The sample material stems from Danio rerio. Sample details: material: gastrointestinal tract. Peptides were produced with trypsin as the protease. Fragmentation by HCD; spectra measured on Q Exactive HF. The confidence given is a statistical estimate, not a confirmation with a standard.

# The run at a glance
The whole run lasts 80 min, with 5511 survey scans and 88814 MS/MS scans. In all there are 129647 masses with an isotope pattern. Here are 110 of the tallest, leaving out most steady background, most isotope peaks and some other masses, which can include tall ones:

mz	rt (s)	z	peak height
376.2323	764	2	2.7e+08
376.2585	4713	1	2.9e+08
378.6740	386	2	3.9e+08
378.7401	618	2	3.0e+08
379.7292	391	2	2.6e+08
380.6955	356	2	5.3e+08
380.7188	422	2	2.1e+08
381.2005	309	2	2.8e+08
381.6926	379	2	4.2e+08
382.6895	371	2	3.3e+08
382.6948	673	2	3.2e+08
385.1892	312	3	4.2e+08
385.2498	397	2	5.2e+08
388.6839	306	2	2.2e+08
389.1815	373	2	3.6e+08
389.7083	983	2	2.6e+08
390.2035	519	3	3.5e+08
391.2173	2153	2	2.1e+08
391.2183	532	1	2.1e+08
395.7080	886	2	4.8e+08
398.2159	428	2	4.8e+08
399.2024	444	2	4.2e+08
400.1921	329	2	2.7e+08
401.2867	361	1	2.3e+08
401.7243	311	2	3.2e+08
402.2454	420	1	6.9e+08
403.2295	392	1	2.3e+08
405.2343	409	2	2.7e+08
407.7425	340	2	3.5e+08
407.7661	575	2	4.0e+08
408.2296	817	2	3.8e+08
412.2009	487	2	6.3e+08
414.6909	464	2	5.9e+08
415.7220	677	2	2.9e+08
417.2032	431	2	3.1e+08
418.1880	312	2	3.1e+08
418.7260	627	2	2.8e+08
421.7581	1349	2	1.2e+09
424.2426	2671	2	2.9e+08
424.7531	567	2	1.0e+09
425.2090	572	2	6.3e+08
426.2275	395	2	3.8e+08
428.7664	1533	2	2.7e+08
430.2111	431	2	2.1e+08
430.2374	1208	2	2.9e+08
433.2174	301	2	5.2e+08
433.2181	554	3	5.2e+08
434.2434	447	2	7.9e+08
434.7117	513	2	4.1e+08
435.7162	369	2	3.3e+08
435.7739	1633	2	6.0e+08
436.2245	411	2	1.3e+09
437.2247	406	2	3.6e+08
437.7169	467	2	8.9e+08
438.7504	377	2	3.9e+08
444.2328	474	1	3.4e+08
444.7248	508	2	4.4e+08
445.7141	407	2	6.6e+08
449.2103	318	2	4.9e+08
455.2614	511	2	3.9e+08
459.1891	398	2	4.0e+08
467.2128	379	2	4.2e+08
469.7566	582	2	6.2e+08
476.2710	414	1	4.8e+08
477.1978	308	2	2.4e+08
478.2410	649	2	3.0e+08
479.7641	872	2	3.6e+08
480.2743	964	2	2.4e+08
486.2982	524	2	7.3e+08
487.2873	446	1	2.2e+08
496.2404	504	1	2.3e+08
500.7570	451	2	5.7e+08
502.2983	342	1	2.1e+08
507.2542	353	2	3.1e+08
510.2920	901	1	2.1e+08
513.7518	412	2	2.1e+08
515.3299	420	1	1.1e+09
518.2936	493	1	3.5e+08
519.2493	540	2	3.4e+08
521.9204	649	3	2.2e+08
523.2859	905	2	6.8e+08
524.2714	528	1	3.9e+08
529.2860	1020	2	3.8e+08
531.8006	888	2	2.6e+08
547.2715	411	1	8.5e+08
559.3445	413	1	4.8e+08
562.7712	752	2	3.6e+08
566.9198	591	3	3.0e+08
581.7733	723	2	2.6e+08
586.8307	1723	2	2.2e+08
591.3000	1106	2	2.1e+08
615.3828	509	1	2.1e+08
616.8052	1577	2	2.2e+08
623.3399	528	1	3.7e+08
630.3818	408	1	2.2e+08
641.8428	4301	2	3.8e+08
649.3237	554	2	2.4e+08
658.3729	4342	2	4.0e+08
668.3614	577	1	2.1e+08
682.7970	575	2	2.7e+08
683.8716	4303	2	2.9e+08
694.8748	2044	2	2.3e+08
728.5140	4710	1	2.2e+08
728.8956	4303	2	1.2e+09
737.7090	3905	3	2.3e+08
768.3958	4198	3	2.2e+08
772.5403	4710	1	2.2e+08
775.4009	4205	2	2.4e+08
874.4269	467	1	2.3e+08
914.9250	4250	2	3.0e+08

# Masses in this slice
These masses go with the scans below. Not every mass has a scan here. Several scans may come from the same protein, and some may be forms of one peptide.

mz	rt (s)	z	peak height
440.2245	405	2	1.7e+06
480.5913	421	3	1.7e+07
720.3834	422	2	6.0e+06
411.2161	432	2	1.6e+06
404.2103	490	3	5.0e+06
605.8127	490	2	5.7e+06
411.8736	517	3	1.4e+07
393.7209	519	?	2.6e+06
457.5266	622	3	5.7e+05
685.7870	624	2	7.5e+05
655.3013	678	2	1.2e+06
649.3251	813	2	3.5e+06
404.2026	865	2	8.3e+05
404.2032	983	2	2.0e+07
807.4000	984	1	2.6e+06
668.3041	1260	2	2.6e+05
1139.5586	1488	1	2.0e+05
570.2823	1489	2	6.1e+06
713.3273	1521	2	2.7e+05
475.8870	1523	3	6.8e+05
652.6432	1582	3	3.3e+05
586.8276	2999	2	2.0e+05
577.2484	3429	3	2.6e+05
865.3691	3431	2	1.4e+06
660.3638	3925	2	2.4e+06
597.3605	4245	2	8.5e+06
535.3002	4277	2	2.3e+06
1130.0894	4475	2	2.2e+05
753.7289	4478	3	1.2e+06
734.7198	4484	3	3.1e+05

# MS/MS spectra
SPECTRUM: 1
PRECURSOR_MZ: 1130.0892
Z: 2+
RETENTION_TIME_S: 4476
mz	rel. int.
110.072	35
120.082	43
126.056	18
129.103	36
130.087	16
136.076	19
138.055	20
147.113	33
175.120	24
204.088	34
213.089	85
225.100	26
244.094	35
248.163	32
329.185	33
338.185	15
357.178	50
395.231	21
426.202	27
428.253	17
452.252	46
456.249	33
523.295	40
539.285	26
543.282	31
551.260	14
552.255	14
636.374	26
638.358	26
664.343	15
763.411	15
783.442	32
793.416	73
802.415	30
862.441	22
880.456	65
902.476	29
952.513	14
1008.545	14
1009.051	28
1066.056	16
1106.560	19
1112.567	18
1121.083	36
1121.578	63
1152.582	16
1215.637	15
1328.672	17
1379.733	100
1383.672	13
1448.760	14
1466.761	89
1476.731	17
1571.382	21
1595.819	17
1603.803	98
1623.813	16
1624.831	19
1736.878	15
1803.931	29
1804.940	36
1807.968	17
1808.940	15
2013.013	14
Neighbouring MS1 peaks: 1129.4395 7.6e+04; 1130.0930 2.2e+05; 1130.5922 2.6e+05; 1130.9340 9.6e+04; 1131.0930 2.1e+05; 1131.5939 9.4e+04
Peptide: GADLVSIHSPQEELFLAGFTK (confident)
From: C-type mannose receptor 2 isoform X1 (LOC100537272, A0AC58IBQ2)
Labelled peaks:
147.113 y1 +K
248.163 y2 +T
395.231 y3 +F
452.252 y4 +G
523.295 y5 +A
636.374 y6 +L
783.442 y7 +F
1379.733 y12
1466.761 y13 +S
1603.803 y14 +H
802.415 y14^2
1803.931 y16 +SI
902.476 y16^2
1008.545 y18^2 +LV
1066.056 y19^2 +D
244.094 b3 +GAD
357.178 b4 +L
456.249 b5 +V
543.282 b6 +S
793.416 b8 +IH
880.456 b9 +S
1476.731 b14
1623.813 b15 +F
1736.878 b16 +L
129.103 y1-H2O
130.087 y1-NH3
1448.760 y13-H2O
638.358 b7-H2O
862.441 b9-H2O
329.185 a4
428.253 a5
1595.819 a15
1121.083 parent-H2O^2
1121.578 parent-NH3^2
225.100 int. HS
338.185 int. SIH
110.072 immonium H
120.082 immonium F
1009.051 y18^2 iso1
1804.940 y16 iso1

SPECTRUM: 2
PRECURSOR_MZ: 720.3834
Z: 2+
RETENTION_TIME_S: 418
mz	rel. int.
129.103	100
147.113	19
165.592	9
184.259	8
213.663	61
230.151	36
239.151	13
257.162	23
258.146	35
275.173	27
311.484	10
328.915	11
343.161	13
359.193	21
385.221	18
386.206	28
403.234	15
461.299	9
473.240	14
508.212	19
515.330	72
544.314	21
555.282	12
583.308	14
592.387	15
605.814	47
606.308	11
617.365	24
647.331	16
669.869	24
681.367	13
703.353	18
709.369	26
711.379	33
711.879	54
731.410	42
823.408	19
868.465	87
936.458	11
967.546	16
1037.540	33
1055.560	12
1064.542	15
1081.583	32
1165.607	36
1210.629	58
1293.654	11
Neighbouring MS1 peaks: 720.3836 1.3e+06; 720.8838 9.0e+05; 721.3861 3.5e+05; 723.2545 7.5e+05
Peptide: TKENVHNTLQQK (confident)
From: Apolipoprotein Ea (apoea, Q503V2)
Labelled peaks:
147.113 y1 +K
275.173 y2 +Q
403.234 y3 +Q
617.365 y5 +TL
731.410 y6 +N
868.465 y7 +H
967.546 y8 +V
1081.583 y9 +N
1210.629 y10 +E
605.814 y10^2
669.869 y11^2 +K
230.151 b2 +TK
359.193 b3 +E
473.240 b4 +N
709.369 b6 +VH
823.408 b7 +N
1037.540 b9 +TL
1165.607 b10 +Q
583.308 b10^2
1293.654 b11 +Q
647.331 b11^2
129.103 y1-H2O
257.162 y2-H2O
258.146 y2-NH3
385.221 y3-H2O
386.206 y3-NH3
1064.542 y9-NH3
555.282 b5-NH3
681.367 a6
711.379 parent-H2O^2
711.879 parent-NH3^2
343.161 int. ENV

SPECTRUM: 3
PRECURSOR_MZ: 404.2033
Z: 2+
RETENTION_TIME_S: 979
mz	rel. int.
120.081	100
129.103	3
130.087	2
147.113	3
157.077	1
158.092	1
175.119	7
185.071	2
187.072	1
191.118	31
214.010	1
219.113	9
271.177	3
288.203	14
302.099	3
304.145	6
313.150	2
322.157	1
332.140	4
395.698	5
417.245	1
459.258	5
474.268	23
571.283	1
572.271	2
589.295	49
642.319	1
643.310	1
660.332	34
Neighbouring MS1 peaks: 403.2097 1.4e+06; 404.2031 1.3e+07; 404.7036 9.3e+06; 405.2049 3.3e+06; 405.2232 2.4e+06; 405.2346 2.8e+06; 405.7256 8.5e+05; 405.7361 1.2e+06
Peptide: FADGELR (confident)
From: C-type mannose receptor 2 isoform X1 (LOC100537272, A0AC58IBQ2)
Labelled peaks:
175.119 y1 +R
288.203 y2 +L
417.245 y3 +E
474.268 y4 +G
589.295 y5 +D
660.332 y6 +A
219.113 b2 +FA
158.092 y1-NH3
271.177 y2-NH3
571.283 y5-H2O
572.271 y5-NH3
642.319 y6-H2O
643.310 y6-NH3
322.157 y6-NH3^2
191.118 a2
187.072 int. AD
302.099 int. DGE
120.081 immonium F

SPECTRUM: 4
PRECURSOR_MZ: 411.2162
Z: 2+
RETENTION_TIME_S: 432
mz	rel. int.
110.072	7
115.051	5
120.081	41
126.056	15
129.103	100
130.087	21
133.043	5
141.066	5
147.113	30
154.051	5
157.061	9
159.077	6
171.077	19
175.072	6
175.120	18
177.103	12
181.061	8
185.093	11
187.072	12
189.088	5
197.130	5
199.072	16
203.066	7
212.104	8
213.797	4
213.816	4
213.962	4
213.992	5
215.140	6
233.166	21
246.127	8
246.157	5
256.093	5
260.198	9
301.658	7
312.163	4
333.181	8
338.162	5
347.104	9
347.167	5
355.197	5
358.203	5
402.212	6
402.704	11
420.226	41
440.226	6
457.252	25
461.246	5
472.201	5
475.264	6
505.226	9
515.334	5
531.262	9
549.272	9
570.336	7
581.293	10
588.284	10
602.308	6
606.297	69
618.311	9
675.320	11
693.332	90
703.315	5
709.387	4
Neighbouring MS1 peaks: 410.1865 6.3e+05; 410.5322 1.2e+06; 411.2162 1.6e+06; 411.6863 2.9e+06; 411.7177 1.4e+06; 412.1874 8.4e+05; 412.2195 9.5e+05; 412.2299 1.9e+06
Peptide: KSWSSAR (probable)
From: C-type mannose receptor 2 isoform X1 (LOC100537272, A0AC58IBQ2)
Labelled peaks:
175.120 y1 +R
246.157 y2 +A
333.181 y3 +S
420.226 y4 +S
606.297 y5 +W
693.332 y6 +S
347.167 y6^2
402.212 b3 +KSW
588.284 y5-H2O
675.320 y6-H2O
338.162 y6-H2O^2
402.704 parent-NH3^2

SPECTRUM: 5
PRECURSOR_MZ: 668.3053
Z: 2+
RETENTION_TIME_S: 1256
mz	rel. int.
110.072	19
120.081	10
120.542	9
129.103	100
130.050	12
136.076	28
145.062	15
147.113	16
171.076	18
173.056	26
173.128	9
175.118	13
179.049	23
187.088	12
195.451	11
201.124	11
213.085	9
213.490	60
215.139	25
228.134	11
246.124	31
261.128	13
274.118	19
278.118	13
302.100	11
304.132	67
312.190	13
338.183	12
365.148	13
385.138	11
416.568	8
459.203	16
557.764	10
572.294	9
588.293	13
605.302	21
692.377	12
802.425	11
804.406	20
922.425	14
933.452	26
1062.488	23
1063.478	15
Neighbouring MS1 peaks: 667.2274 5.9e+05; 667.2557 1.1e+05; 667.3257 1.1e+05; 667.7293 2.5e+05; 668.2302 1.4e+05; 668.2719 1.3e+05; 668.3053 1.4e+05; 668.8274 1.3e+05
Peptide: SWEEAQQAC[+57.0215]VK (confident)
From: C-type mannose receptor 2 isoform X1 (LOC100537272, A0AC58IBQ2)
Labelled peaks:
147.113 y1 +K
605.302 y5
804.406 y7 +AQ
933.452 y8 +E
1062.488 y9 +E
274.118 b2 +SW
129.103 y1-H2O
246.124 a2

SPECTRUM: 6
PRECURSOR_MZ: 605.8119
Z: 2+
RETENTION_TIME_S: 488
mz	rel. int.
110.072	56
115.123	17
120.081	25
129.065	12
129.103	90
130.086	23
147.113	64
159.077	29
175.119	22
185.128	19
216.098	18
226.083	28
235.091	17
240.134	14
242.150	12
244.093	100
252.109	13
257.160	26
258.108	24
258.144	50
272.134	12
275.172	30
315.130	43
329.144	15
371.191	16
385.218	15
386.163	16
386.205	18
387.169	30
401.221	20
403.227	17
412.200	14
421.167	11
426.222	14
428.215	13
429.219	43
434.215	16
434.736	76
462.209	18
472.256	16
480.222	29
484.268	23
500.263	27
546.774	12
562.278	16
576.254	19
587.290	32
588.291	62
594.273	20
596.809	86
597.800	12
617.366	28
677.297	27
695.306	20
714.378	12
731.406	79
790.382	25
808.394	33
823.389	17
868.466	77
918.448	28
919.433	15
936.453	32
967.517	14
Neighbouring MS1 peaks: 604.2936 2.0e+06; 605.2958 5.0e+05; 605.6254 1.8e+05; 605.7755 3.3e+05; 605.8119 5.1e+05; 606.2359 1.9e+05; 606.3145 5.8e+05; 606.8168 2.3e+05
Compared with scan 2, this peptide measures about 229.14 Da lighter. Recurring here: scan 2's y1, y2, y3, y5, y6 and y7. Moved by the same mass: scan 2's b4 to 244.093 (b2 here), b6 to 480.222 (b4 here), b7 to 594.273 (b5 here), b9 to 808.394 (b7 here), b10 to 936.453 (b8 here).
Peptide: ENVHNTLQQK (confident)
From: Apolipoprotein Ea (apoea, Q503V2)
Labelled peaks:
147.113 y1 +K
275.172 y2 +Q
403.227 y3 +Q
617.366 y5 +TL
731.406 y6 +N
868.466 y7 +H
434.736 y7^2
967.517 y8 +V
484.268 y8^2
244.093 b2 +EN
480.222 b4 +VH
594.273 b5 +N
695.306 b6 +T
808.394 b7 +L
936.453 b8 +Q
129.103 y1-H2O
130.086 y1-NH3
257.160 y2-H2O
258.144 y2-NH3
385.218 y3-H2O
386.205 y3-NH3
714.378 y6-NH3
426.222 y7-NH3^2
226.083 b2-H2O
462.209 b4-H2O
576.254 b5-H2O
677.297 b6-H2O
790.382 b7-H2O
918.448 b8-H2O
919.433 b8-NH3
216.098 a2
596.809 parent-H2O^2
242.150 int. LQ
252.109 int. HN
110.072 immonium H

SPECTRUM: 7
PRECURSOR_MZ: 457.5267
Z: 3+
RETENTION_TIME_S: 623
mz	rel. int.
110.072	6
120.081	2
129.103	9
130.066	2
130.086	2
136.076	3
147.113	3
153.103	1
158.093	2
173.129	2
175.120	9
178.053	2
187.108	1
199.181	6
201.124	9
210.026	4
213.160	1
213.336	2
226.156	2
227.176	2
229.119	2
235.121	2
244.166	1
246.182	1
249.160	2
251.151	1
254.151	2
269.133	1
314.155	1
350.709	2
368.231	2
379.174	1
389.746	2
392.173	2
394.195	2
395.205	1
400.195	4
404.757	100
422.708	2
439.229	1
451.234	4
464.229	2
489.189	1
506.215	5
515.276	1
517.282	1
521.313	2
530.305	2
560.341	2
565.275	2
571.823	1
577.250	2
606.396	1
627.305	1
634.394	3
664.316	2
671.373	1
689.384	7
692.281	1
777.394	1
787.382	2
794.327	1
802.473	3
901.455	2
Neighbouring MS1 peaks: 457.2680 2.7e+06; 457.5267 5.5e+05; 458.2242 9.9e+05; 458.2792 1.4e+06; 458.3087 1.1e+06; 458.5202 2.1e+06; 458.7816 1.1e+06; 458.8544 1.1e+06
Peptide: HPGSWNDANC[+57.0215]GR (probable)
From: C-type mannose receptor 2 isoform X1 (LOC100537272, A0AC58IBQ2)
Labelled peaks:
175.120 y1 +R
392.173 y3 +C[+57.0215]G
506.215 y4 +N
577.250 y5 +A
692.281 y6 +D
235.121 b2 +HP
379.174 b4 +GS
794.327 b7 +WND
158.093 y1-NH3
489.189 y4-NH3
110.072 immonium H

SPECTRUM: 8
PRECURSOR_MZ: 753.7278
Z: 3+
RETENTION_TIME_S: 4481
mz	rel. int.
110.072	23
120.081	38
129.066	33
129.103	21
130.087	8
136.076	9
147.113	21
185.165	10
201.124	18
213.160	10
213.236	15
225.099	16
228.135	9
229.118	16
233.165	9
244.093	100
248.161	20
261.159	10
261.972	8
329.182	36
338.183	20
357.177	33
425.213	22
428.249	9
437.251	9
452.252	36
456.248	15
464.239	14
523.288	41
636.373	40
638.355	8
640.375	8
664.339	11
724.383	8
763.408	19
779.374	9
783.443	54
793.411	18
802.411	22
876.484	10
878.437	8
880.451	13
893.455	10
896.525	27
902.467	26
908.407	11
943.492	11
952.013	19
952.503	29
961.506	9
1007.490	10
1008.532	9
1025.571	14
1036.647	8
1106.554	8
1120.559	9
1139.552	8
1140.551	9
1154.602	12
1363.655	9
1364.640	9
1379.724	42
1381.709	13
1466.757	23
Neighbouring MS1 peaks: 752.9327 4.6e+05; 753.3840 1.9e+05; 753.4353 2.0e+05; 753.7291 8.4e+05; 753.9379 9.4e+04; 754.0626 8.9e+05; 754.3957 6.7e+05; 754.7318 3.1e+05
Same neutral mass as scan 1, at another charge and at about the same time. Shared peaks include scan 1's y4, y5, y6, y7, y12, y13, y14^2 and y16^2.
Peptide: GADLVSIHSPQEELFLAGFTK (confident)
From: C-type mannose receptor 2 isoform X1 (LOC100537272, A0AC58IBQ2)
Labelled peaks:
147.113 y1 +K
248.161 y2 +T
452.252 y4 +GF
523.288 y5 +A
636.373 y6 +L
783.443 y7 +F
896.525 y8 +L
1025.571 y9 +E
1154.602 y10 +E
1379.724 y12 +PQ
1466.757 y13 +S
802.411 y14^2 +H
902.467 y16^2 +SI
952.013 y17^2 +V
129.066 b2 +GA
244.093 b3 +D
357.177 b4 +L
456.248 b5 +V
880.451 b9
1363.655 b13
129.103 y1-H2O
130.087 y1-NH3
943.492 y17-NH3^2
638.355 b7-H2O
329.182 a4
428.249 a5
185.165 int. LV-CO
201.124 int. SI
213.160 int. LV
225.099 int. HS
229.118 int. DL
233.165 int. LF-CO
261.159 int. LF
338.183 int. SIH
425.213 int. SIHS
437.251 int. VSIH
110.072 immonium H
120.081 immonium F

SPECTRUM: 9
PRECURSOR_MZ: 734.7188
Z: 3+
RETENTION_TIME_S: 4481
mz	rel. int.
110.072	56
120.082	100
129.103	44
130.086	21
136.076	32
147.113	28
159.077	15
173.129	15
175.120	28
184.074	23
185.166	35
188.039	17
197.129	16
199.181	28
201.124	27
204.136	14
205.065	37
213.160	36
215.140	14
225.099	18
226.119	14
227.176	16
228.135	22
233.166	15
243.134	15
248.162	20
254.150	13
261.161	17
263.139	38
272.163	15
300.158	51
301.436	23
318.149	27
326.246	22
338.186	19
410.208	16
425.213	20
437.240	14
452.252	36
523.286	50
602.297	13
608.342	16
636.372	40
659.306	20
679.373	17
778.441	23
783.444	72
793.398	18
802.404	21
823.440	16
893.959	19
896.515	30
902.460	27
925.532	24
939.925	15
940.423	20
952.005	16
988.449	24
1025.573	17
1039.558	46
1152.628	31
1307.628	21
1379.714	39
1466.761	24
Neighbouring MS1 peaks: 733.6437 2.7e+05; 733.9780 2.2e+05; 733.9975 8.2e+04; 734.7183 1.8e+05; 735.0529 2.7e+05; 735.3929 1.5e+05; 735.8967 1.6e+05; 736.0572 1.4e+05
Relative to scan 8, this peptide measures about 57.03 Da lighter. Shared peaks include scan 8's y7, y8, y9, y12, y13, y14^2, y16^2 and y17^2. Moved by the same mass: that scan's b4 to 300.158 (b3 here), b9 to 823.440 (b8 here).
Peptide: ADLVSIHSPQEELFLAGFTK (confident)
From: C-type mannose receptor 2 isoform X1 (LOC100537272, A0AC58IBQ2)
Labelled peaks:
147.113 y1 +K
248.162 y2 +T
452.252 y4 +GF
523.286 y5 +A
636.372 y6 +L
783.444 y7 +F
896.515 y8 +L
1025.573 y9 +E
1379.714 y12 +PQE
1466.761 y13 +S
802.404 y14^2 +H
902.460 y16^2 +SI
952.005 y17^2 +V
300.158 b3 +ADL
823.440 b8
129.103 y1-H2O
130.086 y1-NH3
793.398 y14-H2O^2
893.959 y16-NH3^2
159.077 a2
272.163 a3
173.129 int. SI-CO
185.166 int. LV-CO
201.124 int. SI
213.160 int. LV
215.140 int. EL-CO
225.099 int. HS
226.119 int. PQ
233.166 int. LF-CO
243.134 int. EL
261.161 int. LF
425.213 int. SIHS
110.072 immonium H
120.082 immonium F

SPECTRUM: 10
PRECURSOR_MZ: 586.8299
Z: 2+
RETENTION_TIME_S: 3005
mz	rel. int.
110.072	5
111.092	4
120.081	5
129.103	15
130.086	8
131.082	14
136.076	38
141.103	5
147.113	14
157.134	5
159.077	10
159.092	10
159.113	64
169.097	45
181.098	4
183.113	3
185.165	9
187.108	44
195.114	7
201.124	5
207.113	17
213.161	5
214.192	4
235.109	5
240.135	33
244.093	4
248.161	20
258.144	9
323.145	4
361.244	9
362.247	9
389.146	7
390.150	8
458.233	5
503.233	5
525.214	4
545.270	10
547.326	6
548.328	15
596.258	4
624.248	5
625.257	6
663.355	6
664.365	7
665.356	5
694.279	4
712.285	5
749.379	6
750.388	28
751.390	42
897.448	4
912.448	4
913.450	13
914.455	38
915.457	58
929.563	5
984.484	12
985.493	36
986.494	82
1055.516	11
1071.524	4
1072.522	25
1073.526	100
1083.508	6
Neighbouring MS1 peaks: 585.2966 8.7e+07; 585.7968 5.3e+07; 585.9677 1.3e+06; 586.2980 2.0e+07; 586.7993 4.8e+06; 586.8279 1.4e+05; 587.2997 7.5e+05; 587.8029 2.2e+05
Peptide: not identified

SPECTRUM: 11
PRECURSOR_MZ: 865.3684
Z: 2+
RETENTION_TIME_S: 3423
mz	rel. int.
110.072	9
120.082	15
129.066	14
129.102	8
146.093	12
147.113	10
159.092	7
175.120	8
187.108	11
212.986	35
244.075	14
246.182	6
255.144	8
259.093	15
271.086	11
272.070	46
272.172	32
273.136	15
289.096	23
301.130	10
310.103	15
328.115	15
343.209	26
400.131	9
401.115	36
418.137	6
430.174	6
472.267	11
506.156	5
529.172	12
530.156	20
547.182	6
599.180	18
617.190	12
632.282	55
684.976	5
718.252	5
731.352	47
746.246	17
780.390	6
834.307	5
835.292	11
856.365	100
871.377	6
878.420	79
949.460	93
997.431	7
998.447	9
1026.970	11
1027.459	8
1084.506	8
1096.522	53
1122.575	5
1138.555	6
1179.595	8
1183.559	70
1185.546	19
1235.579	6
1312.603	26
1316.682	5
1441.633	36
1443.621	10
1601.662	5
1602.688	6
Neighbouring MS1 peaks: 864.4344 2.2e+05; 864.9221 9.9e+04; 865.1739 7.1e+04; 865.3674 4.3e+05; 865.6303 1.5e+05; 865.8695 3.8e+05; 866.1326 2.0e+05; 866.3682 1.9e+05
Peptide: QC[+57.0215]EESFAFVC[+57.0215]EAPR (confident)
From: C-type mannose receptor 2 isoform X1 (LOC100537272, A0AC58IBQ2)
Labelled peaks:
175.120 y1 +R
272.172 y2 +P
343.209 y3 +A
632.282 y5 +C[+57.0215]E
731.352 y6 +V
878.420 y7 +F
949.460 y8 +A
1096.522 y9 +F
1183.559 y10 +S
1312.603 y11 +E
1441.633 y12 +E
1601.662 y13 +C[+57.0215]
289.096 b2 +QC[+57.0215]
418.137 b3 +E
547.182 b4 +E
255.144 y2-NH3
271.086 b2-H2O
272.070 b2-NH3
400.131 b3-H2O
401.115 b3-NH3
529.172 b4-H2O
530.156 b4-NH3
617.190 b5-NH3
834.307 b7-H2O
835.292 b7-NH3
856.365 parent-H2O^2
259.093 int. EE
506.156 int. C[+57.0215]EES
120.082 immonium F

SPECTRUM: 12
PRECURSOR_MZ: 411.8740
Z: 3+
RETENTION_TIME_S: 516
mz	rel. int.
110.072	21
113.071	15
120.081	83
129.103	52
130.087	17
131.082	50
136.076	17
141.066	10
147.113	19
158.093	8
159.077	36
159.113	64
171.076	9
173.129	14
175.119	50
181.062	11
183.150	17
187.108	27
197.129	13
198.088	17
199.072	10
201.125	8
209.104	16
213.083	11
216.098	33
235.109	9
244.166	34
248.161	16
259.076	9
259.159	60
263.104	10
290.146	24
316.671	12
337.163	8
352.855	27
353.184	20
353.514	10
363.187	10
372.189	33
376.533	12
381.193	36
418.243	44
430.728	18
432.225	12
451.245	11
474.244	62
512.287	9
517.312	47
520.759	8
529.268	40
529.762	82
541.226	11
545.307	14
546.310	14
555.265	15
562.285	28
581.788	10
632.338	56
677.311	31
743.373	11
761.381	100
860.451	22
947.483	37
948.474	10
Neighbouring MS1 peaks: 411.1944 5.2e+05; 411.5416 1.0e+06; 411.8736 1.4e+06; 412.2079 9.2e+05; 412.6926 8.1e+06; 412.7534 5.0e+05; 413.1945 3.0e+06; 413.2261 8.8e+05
Peptide: ASQSVEDVKDR (confident)
From: Apolipoprotein Ea (apoea, Q503V2)
Labelled peaks:
175.119 y1 +R
290.146 y2 +D
418.243 y3 +K
517.312 y4 +V
259.159 y4^2
632.338 y5 +D
316.671 y5^2
761.381 y6 +E
381.193 y6^2
860.451 y7 +V
430.728 y7^2
947.483 y8 +S
474.244 y8^2
581.788 y10^2 +SQ
159.077 b2 +AS
158.093 y1-NH3
743.373 y6-H2O
372.189 y6-H2O^2
529.268 y9-H2O^2
529.762 y9-NH3^2
141.066 b2-H2O
131.082 a2
159.113 int. SV-CO
187.108 int. SV
198.088 int. SQ-H2O
216.098 int. SQ

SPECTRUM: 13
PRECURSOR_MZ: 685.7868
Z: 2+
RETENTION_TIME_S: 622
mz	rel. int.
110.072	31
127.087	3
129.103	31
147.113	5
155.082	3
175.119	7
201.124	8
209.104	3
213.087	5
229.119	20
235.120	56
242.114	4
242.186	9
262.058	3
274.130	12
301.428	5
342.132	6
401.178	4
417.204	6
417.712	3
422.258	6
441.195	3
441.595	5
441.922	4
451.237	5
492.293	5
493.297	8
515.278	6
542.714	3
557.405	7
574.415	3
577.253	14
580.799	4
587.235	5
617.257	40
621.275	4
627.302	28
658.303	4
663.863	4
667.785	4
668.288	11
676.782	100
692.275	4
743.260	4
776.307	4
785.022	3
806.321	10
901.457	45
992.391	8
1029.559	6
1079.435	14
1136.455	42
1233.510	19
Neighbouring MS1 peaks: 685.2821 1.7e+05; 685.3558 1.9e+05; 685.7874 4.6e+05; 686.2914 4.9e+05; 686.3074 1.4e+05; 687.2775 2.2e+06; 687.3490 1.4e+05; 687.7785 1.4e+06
Same neutral mass as scan 7, at another charge and at about the same time. The peaks in common include that scan's b2, y1, y5 and y6.
Peptide: HPGSWNDANC[+57.0215]GR (confident)
From: C-type mannose receptor 2 isoform X1 (LOC100537272, A0AC58IBQ2)
Labelled peaks:
175.119 y1 +R
577.253 y5
692.275 y6 +D
806.321 y7 +N
992.391 y8 +W
1079.435 y9 +S
1136.455 y10 +G
1233.510 y11 +P
617.257 y11^2
235.120 b2 +HP
274.130 b3-H2O
776.307 b7-H2O
676.782 parent-H2O^2
127.087 int. PG-CO
155.082 int. PG
242.114 int. PGS
110.072 immonium H

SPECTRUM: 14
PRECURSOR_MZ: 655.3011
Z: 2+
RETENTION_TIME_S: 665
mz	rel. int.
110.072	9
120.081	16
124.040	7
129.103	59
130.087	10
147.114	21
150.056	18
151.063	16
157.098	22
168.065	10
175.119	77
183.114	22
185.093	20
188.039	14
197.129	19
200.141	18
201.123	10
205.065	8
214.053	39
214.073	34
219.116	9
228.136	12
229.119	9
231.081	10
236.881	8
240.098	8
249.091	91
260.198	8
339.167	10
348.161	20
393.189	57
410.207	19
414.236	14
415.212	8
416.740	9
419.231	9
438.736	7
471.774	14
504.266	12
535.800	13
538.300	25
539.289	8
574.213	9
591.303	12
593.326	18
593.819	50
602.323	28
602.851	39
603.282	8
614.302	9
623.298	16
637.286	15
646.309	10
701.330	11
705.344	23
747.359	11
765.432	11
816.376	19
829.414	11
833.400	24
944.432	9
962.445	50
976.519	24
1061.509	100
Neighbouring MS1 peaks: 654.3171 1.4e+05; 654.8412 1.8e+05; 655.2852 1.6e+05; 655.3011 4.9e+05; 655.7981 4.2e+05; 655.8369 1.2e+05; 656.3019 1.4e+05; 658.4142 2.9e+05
Peptide: TM[+15.9949]VEQNSDELK (confident)
From: Apolipoprotein Ea (apoea, Q503V2)
Labelled peaks:
147.114 y1 +K
260.198 y2 +L
504.266 y4 +DE
591.303 y5 +S
705.344 y6 +N
833.400 y7 +Q
962.445 y8 +E
1061.509 y9 +V
249.091 b2 +TM[+15.9949]
348.161 b3 +V
129.103 y1-H2O
130.087 y1-NH3
816.376 y7-NH3
944.432 y8-H2O
185.093 b2-CH4SO
231.081 b2-H2O

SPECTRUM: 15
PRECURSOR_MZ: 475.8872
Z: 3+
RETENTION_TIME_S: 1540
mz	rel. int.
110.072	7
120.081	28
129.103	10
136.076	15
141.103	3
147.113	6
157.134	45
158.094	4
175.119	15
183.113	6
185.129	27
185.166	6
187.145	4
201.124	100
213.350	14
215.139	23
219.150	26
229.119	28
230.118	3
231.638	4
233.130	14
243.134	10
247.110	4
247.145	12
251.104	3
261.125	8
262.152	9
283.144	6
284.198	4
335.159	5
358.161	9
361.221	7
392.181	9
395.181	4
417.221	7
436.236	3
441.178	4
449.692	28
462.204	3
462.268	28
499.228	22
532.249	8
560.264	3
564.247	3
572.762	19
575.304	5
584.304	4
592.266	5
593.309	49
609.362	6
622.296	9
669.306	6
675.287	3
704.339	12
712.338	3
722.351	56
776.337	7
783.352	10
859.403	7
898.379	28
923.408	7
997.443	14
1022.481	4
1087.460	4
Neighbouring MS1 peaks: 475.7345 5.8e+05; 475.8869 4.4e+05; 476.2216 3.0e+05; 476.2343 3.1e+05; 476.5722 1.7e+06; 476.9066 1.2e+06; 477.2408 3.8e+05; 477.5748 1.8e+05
Peptide: LEPYFTSM[+15.9949]HER (probable)
From: Apolipoprotein Ea (apoea, Q503V2)
Labelled peaks:
175.119 y1 +R
675.287 y5
776.337 y6 +T
923.408 y7 +F
462.204 y7^2
592.266 y9^2 +PY
395.181 y9^3
243.134 b2 +LE
158.094 y1-NH3
712.338 y6-CH4SO
859.403 y7-CH4SO
560.264 y9-CH4SO^2
215.139 a2
110.072 immonium H
120.081 immonium F
136.076 immonium Y
Further peaks fit a co-eluting peptide: ALVFVDNHDNQR [z=3] - b2 185.129, b3 284.198, y3 417.221, y4 532.249, y5 669.306, y6 783.352, y7 898.379, y8 997.443

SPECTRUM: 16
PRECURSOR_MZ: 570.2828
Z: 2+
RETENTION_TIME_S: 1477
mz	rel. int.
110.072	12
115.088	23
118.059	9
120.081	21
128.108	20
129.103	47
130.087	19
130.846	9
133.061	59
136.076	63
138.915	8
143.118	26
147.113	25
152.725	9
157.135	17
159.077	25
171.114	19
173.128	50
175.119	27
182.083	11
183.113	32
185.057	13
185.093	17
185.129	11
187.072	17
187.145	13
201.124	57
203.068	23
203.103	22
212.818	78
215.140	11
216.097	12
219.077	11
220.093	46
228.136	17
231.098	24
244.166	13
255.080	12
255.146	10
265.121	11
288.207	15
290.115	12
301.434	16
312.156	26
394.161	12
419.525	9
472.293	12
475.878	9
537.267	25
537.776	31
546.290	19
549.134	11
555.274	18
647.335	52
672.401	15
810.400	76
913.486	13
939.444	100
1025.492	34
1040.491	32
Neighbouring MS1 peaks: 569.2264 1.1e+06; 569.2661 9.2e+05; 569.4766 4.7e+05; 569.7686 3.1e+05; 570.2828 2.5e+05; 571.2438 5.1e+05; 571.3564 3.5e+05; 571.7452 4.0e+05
Peptide: VTEYTEELR (confident)
From: Apolipoprotein Ea (apoea, Q503V2)
Labelled peaks:
175.119 y1 +R
288.207 y2 +L
546.290 y4 +EE
647.335 y5 +T
810.400 y6 +Y
939.444 y7 +E
1040.491 y8 +T
201.124 b2 +VT
183.113 b2-H2O
312.156 b3-H2O
173.128 a2
394.161 int. TEY
136.076 immonium Y

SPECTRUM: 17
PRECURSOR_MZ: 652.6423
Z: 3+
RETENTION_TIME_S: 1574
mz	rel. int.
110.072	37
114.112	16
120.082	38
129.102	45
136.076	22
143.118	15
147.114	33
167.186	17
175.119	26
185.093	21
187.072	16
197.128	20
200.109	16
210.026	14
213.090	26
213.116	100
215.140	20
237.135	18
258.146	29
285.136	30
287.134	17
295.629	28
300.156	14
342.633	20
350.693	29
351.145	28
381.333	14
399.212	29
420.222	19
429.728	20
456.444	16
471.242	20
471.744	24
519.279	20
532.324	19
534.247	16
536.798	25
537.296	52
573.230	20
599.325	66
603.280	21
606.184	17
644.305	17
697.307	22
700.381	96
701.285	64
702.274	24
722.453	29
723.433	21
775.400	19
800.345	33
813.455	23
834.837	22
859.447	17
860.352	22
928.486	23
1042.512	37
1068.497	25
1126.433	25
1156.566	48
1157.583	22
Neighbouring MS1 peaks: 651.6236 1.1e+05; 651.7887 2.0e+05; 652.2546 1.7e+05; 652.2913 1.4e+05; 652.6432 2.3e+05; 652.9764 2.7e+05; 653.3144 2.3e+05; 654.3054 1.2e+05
Peptide: HFC[+57.0215]QQVNGGDLTSIHSR (confident)
From: C-type mannose receptor 2 isoform X1 (LOC100537272, A0AC58IBQ2)
Labelled peaks:
175.119 y1 +R
399.212 y3 +HS
200.109 y3^2
599.325 y5 +SI
700.381 y6 +T
350.693 y6^2
813.455 y7 +L
928.486 y8 +D
1042.512 y10 +GG
1156.566 y11 +N
285.136 b2 +HF
573.230 b4 +C[+57.0215]Q
701.285 b5 +Q
351.145 b5^2
800.345 b6 +V
342.633 b5-NH3^2
1126.433 b10-NH3
197.128 int. LT-H2O
215.140 int. LT
110.072 immonium H
120.082 immonium F

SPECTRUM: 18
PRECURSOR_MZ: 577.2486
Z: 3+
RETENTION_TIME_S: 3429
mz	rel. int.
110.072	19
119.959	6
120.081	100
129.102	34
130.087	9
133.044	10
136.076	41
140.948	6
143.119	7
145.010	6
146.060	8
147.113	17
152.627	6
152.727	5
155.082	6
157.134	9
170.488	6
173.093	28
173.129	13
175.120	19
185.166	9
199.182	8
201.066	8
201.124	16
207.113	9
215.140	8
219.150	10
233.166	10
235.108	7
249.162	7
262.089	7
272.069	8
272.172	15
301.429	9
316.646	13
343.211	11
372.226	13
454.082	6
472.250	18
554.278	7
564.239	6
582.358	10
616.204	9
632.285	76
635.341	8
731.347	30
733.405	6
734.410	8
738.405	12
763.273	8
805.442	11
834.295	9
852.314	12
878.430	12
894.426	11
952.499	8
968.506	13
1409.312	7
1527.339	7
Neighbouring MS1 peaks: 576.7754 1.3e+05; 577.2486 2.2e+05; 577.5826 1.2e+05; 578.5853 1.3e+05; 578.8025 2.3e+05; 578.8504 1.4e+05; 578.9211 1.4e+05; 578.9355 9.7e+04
The same neutral mass as scan 11, in a different charge state and at about the same time. Recurring here: scan 11's y1, y2, y3, y5, y6 and y7.
Peptide: QC[+57.0215]EESFAFVC[+57.0215]EAPR (confident)
From: C-type mannose receptor 2 isoform X1 (LOC100537272, A0AC58IBQ2)
Labelled peaks:
175.120 y1 +R
272.172 y2 +P
343.211 y3 +A
472.250 y4 +E
632.285 y5 +C[+57.0215]
316.646 y5^2
731.347 y6 +V
878.430 y7 +F
852.314 b7
272.069 b2-NH3
616.204 b5-H2O
763.273 b6-H2O
834.295 b7-H2O
207.113 int. SF-CO
235.108 int. SF
120.081 immonium F
133.044 immonium C(cam)

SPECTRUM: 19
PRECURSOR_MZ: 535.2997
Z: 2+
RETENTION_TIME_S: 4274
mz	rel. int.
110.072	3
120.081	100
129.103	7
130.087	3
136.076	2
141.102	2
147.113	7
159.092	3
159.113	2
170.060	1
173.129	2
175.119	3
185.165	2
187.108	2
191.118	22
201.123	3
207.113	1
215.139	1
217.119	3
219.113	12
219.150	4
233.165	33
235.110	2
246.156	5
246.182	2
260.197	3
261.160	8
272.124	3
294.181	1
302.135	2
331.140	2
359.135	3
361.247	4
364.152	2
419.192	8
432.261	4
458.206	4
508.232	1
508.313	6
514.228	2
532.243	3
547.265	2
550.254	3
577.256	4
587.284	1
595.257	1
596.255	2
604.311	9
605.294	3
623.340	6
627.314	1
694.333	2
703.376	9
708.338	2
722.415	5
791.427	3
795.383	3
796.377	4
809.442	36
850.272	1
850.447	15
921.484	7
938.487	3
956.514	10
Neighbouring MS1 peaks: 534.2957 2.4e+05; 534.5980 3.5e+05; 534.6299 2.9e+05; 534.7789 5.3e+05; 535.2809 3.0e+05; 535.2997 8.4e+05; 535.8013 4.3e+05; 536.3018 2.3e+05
Peptide: LFSVDFTLK (confident)
From: C-type mannose receptor 2 isoform X1 (LOC100537272, A0AC58IBQ2)
Labelled peaks:
147.113 y1 +K
260.197 y2 +L
361.247 y3 +T
508.313 y4 +F
623.340 y5 +D
722.415 y6 +V
809.442 y7 +S
956.514 y8 +F
261.160 b2 +LF
129.103 y1-H2O
130.087 y1-NH3
791.427 y7-H2O
233.165 a2
159.113 int. SV-CO
187.108 int. SV
207.113 int. FS-CO
215.139 int. TL
235.110 int. FS
302.135 int. SVD
364.152 int. DFT
120.081 immonium F

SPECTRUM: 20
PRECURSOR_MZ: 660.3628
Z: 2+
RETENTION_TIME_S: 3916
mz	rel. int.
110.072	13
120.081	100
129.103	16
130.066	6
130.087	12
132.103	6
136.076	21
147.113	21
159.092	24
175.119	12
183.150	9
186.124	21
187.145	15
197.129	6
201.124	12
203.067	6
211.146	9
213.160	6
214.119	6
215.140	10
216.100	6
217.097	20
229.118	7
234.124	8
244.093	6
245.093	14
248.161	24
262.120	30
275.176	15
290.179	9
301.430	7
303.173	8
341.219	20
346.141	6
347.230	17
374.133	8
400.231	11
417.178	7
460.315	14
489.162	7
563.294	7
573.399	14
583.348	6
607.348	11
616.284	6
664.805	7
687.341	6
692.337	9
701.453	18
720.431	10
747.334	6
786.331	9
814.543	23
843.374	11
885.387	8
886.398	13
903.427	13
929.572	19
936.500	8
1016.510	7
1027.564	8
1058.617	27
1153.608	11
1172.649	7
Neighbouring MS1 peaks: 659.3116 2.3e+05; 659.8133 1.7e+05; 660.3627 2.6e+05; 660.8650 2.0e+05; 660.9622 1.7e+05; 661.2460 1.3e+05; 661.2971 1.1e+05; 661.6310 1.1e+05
Peptide: FNEDLQLLVTK (confident)
From: Apolipoprotein Ea (apoea, Q503V2)
Labelled peaks:
147.113 y1 +K
248.161 y2 +T
347.230 y3 +V
460.315 y4 +L
573.399 y5 +L
701.453 y6 +Q
814.543 y7 +L
929.572 y8 +D
1058.617 y9 +E
1172.649 y10 +N
262.120 b2 +FN
747.334 b6
129.103 y1-H2O
130.087 y1-NH3
245.093 b2-NH3
374.133 b3-NH3
489.162 b4-NH3
234.124 a2
201.124 int. VT
213.160 int. LV
216.100 int. NE-CO
229.118 int. DL
244.093 int. NE
120.081 immonium F

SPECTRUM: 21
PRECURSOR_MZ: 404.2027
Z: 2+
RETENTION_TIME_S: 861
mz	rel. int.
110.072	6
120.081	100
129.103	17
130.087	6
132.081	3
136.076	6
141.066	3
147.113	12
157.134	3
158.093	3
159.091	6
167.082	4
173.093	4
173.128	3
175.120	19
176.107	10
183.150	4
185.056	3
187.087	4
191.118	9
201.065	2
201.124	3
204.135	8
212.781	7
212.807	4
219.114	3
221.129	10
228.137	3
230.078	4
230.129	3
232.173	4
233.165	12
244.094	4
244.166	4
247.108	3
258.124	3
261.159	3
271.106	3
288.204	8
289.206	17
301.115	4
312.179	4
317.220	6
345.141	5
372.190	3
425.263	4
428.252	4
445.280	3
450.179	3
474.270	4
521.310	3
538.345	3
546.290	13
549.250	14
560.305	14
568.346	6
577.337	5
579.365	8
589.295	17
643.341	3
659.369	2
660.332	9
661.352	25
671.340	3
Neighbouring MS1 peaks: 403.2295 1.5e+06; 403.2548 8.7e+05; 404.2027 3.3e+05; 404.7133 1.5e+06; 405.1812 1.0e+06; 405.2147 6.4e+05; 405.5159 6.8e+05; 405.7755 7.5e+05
Same precursor as scan 3, but 2 min earlier. The peaks in common include scan 3's b2, y1, y2, y4, y5 and y6.
Peptide: FADGELR (probable)
From: C-type mannose receptor 2 isoform X1 (LOC100537272, A0AC58IBQ2)
Labelled peaks:
175.120 y1 +R
288.204 y2 +L
474.270 y4 +GE
589.295 y5 +D
660.332 y6 +A
219.114 b2 +FA
158.093 y1-NH3
191.118 a2
244.094 int. ADG
120.081 immonium F

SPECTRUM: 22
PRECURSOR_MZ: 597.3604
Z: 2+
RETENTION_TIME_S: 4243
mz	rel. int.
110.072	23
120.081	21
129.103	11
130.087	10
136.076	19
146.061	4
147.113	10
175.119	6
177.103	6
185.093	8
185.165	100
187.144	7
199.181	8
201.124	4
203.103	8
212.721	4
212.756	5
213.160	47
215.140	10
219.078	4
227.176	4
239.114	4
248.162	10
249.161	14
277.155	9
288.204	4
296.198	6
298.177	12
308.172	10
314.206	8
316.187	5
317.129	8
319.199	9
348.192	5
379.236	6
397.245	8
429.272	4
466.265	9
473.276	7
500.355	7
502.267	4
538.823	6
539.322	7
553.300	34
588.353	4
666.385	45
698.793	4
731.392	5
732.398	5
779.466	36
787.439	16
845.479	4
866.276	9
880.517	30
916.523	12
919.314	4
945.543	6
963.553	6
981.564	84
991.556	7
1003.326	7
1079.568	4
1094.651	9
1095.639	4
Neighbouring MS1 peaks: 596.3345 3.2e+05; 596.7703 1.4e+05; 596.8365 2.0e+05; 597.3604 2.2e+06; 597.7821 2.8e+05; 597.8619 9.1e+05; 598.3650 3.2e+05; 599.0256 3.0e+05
Peptide: VLTTLISFATK (confident)
From: Protein C19orf12 homolog (si:ch211-260e23.7, A0A0R4IF73)
Labelled peaks:
147.113 y1 +K
248.162 y2 +T
319.199 y3 +A
466.265 y4 +F
553.300 y5 +S
277.155 y5^2
666.385 y6 +I
779.466 y7 +L
880.517 y8 +T
981.564 y9 +T
1094.651 y10 +L
213.160 b2 +VL
314.206 b3 +T
129.103 y1-H2O
130.087 y1-NH3
963.553 y9-H2O
538.823 y10-H2O^2
539.322 y10-NH3^2
296.198 b3-H2O
397.245 b4-H2O
185.165 a2
588.353 parent-H2O^2
185.093 int. TT-H2O
187.144 int. LT-CO
199.181 int. LI-CO
201.124 int. IS
203.103 int. TT
215.140 int. LT
227.176 int. LI
298.177 int. LTT-H2O
316.187 int. LTT
348.192 int. ISF
429.272 int. LTTL
120.081 immonium F

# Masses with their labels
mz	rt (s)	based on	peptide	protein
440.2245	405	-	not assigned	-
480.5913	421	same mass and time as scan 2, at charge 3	TKENVHNTLQQK	apoea
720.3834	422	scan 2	TKENVHNTLQQK	apoea
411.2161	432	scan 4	KSWSSAR	C-type mannose receptor 2 isoform X1 (A0AC58IBQ2)
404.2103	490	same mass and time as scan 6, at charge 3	ENVHNTLQQK	apoea
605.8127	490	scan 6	ENVHNTLQQK	apoea
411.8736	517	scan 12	ASQSVEDVKDR	apoea
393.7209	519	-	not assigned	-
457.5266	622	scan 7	HPGSWNDANC[+57.0215]GR	C-type mannose receptor 2 isoform X1 (A0AC58IBQ2)
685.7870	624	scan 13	HPGSWNDANC[+57.0215]GR	C-type mannose receptor 2 isoform X1 (A0AC58IBQ2)
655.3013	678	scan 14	TM[+15.9949]VEQNSDELK	apoea
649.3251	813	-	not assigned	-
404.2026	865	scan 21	FADGELR	C-type mannose receptor 2 isoform X1 (A0AC58IBQ2)
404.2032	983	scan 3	FADGELR	C-type mannose receptor 2 isoform X1 (A0AC58IBQ2)
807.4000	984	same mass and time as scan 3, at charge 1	FADGELR	C-type mannose receptor 2 isoform X1 (A0AC58IBQ2)
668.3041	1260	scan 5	SWEEAQQAC[+57.0215]VK	C-type mannose receptor 2 isoform X1 (A0AC58IBQ2)
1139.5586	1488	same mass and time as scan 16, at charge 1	VTEYTEELR	apoea
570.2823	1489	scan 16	VTEYTEELR	apoea
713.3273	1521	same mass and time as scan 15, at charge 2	LEPYFTSM[+15.9949]HER	apoea
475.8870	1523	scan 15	LEPYFTSM[+15.9949]HER	apoea
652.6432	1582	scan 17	HFC[+57.0215]QQVNGGDLTSIHSR	C-type mannose receptor 2 isoform X1 (A0AC58IBQ2)
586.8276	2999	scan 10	not assigned	-
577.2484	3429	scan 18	QC[+57.0215]EESFAFVC[+57.0215]EAPR	C-type mannose receptor 2 isoform X1 (A0AC58IBQ2)
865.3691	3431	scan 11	QC[+57.0215]EESFAFVC[+57.0215]EAPR	C-type mannose receptor 2 isoform X1 (A0AC58IBQ2)
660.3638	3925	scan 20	FNEDLQLLVTK	apoea
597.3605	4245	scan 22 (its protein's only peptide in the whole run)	VLTTLISFATK	si:ch211-260e23.7 (rests on one peptide)
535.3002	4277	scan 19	LFSVDFTLK	C-type mannose receptor 2 isoform X1 (A0AC58IBQ2)
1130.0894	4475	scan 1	GADLVSIHSPQEELFLAGFTK	C-type mannose receptor 2 isoform X1 (A0AC58IBQ2)
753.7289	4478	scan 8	GADLVSIHSPQEELFLAGFTK	C-type mannose receptor 2 isoform X1 (A0AC58IBQ2)
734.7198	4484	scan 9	ADLVSIHSPQEELFLAGFTK	C-type mannose receptor 2 isoform X1 (A0AC58IBQ2)

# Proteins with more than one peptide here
- Scans 1, 3, 4, 5, 7, 8, 9, 11, 13, 17, 18, 19 and 21: 9 peptides of C-type mannose receptor 2 isoform X1 (LOC100537272, A0AC58IBQ2). These scans cover residues 1078-1084, 1341-1354, 1388-1403, 1410-1430, 1632-1643, 1842-1852 and 1992-2008 of its 2176 residues.
- Scans 2, 6, 12, 14, 15, 16 and 20: 7 peptides of Apolipoprotein Ea (apoea, Q503V2). These scans cover residues 97-107, 119-138, 174-195 and 232-243 of its 269 residues.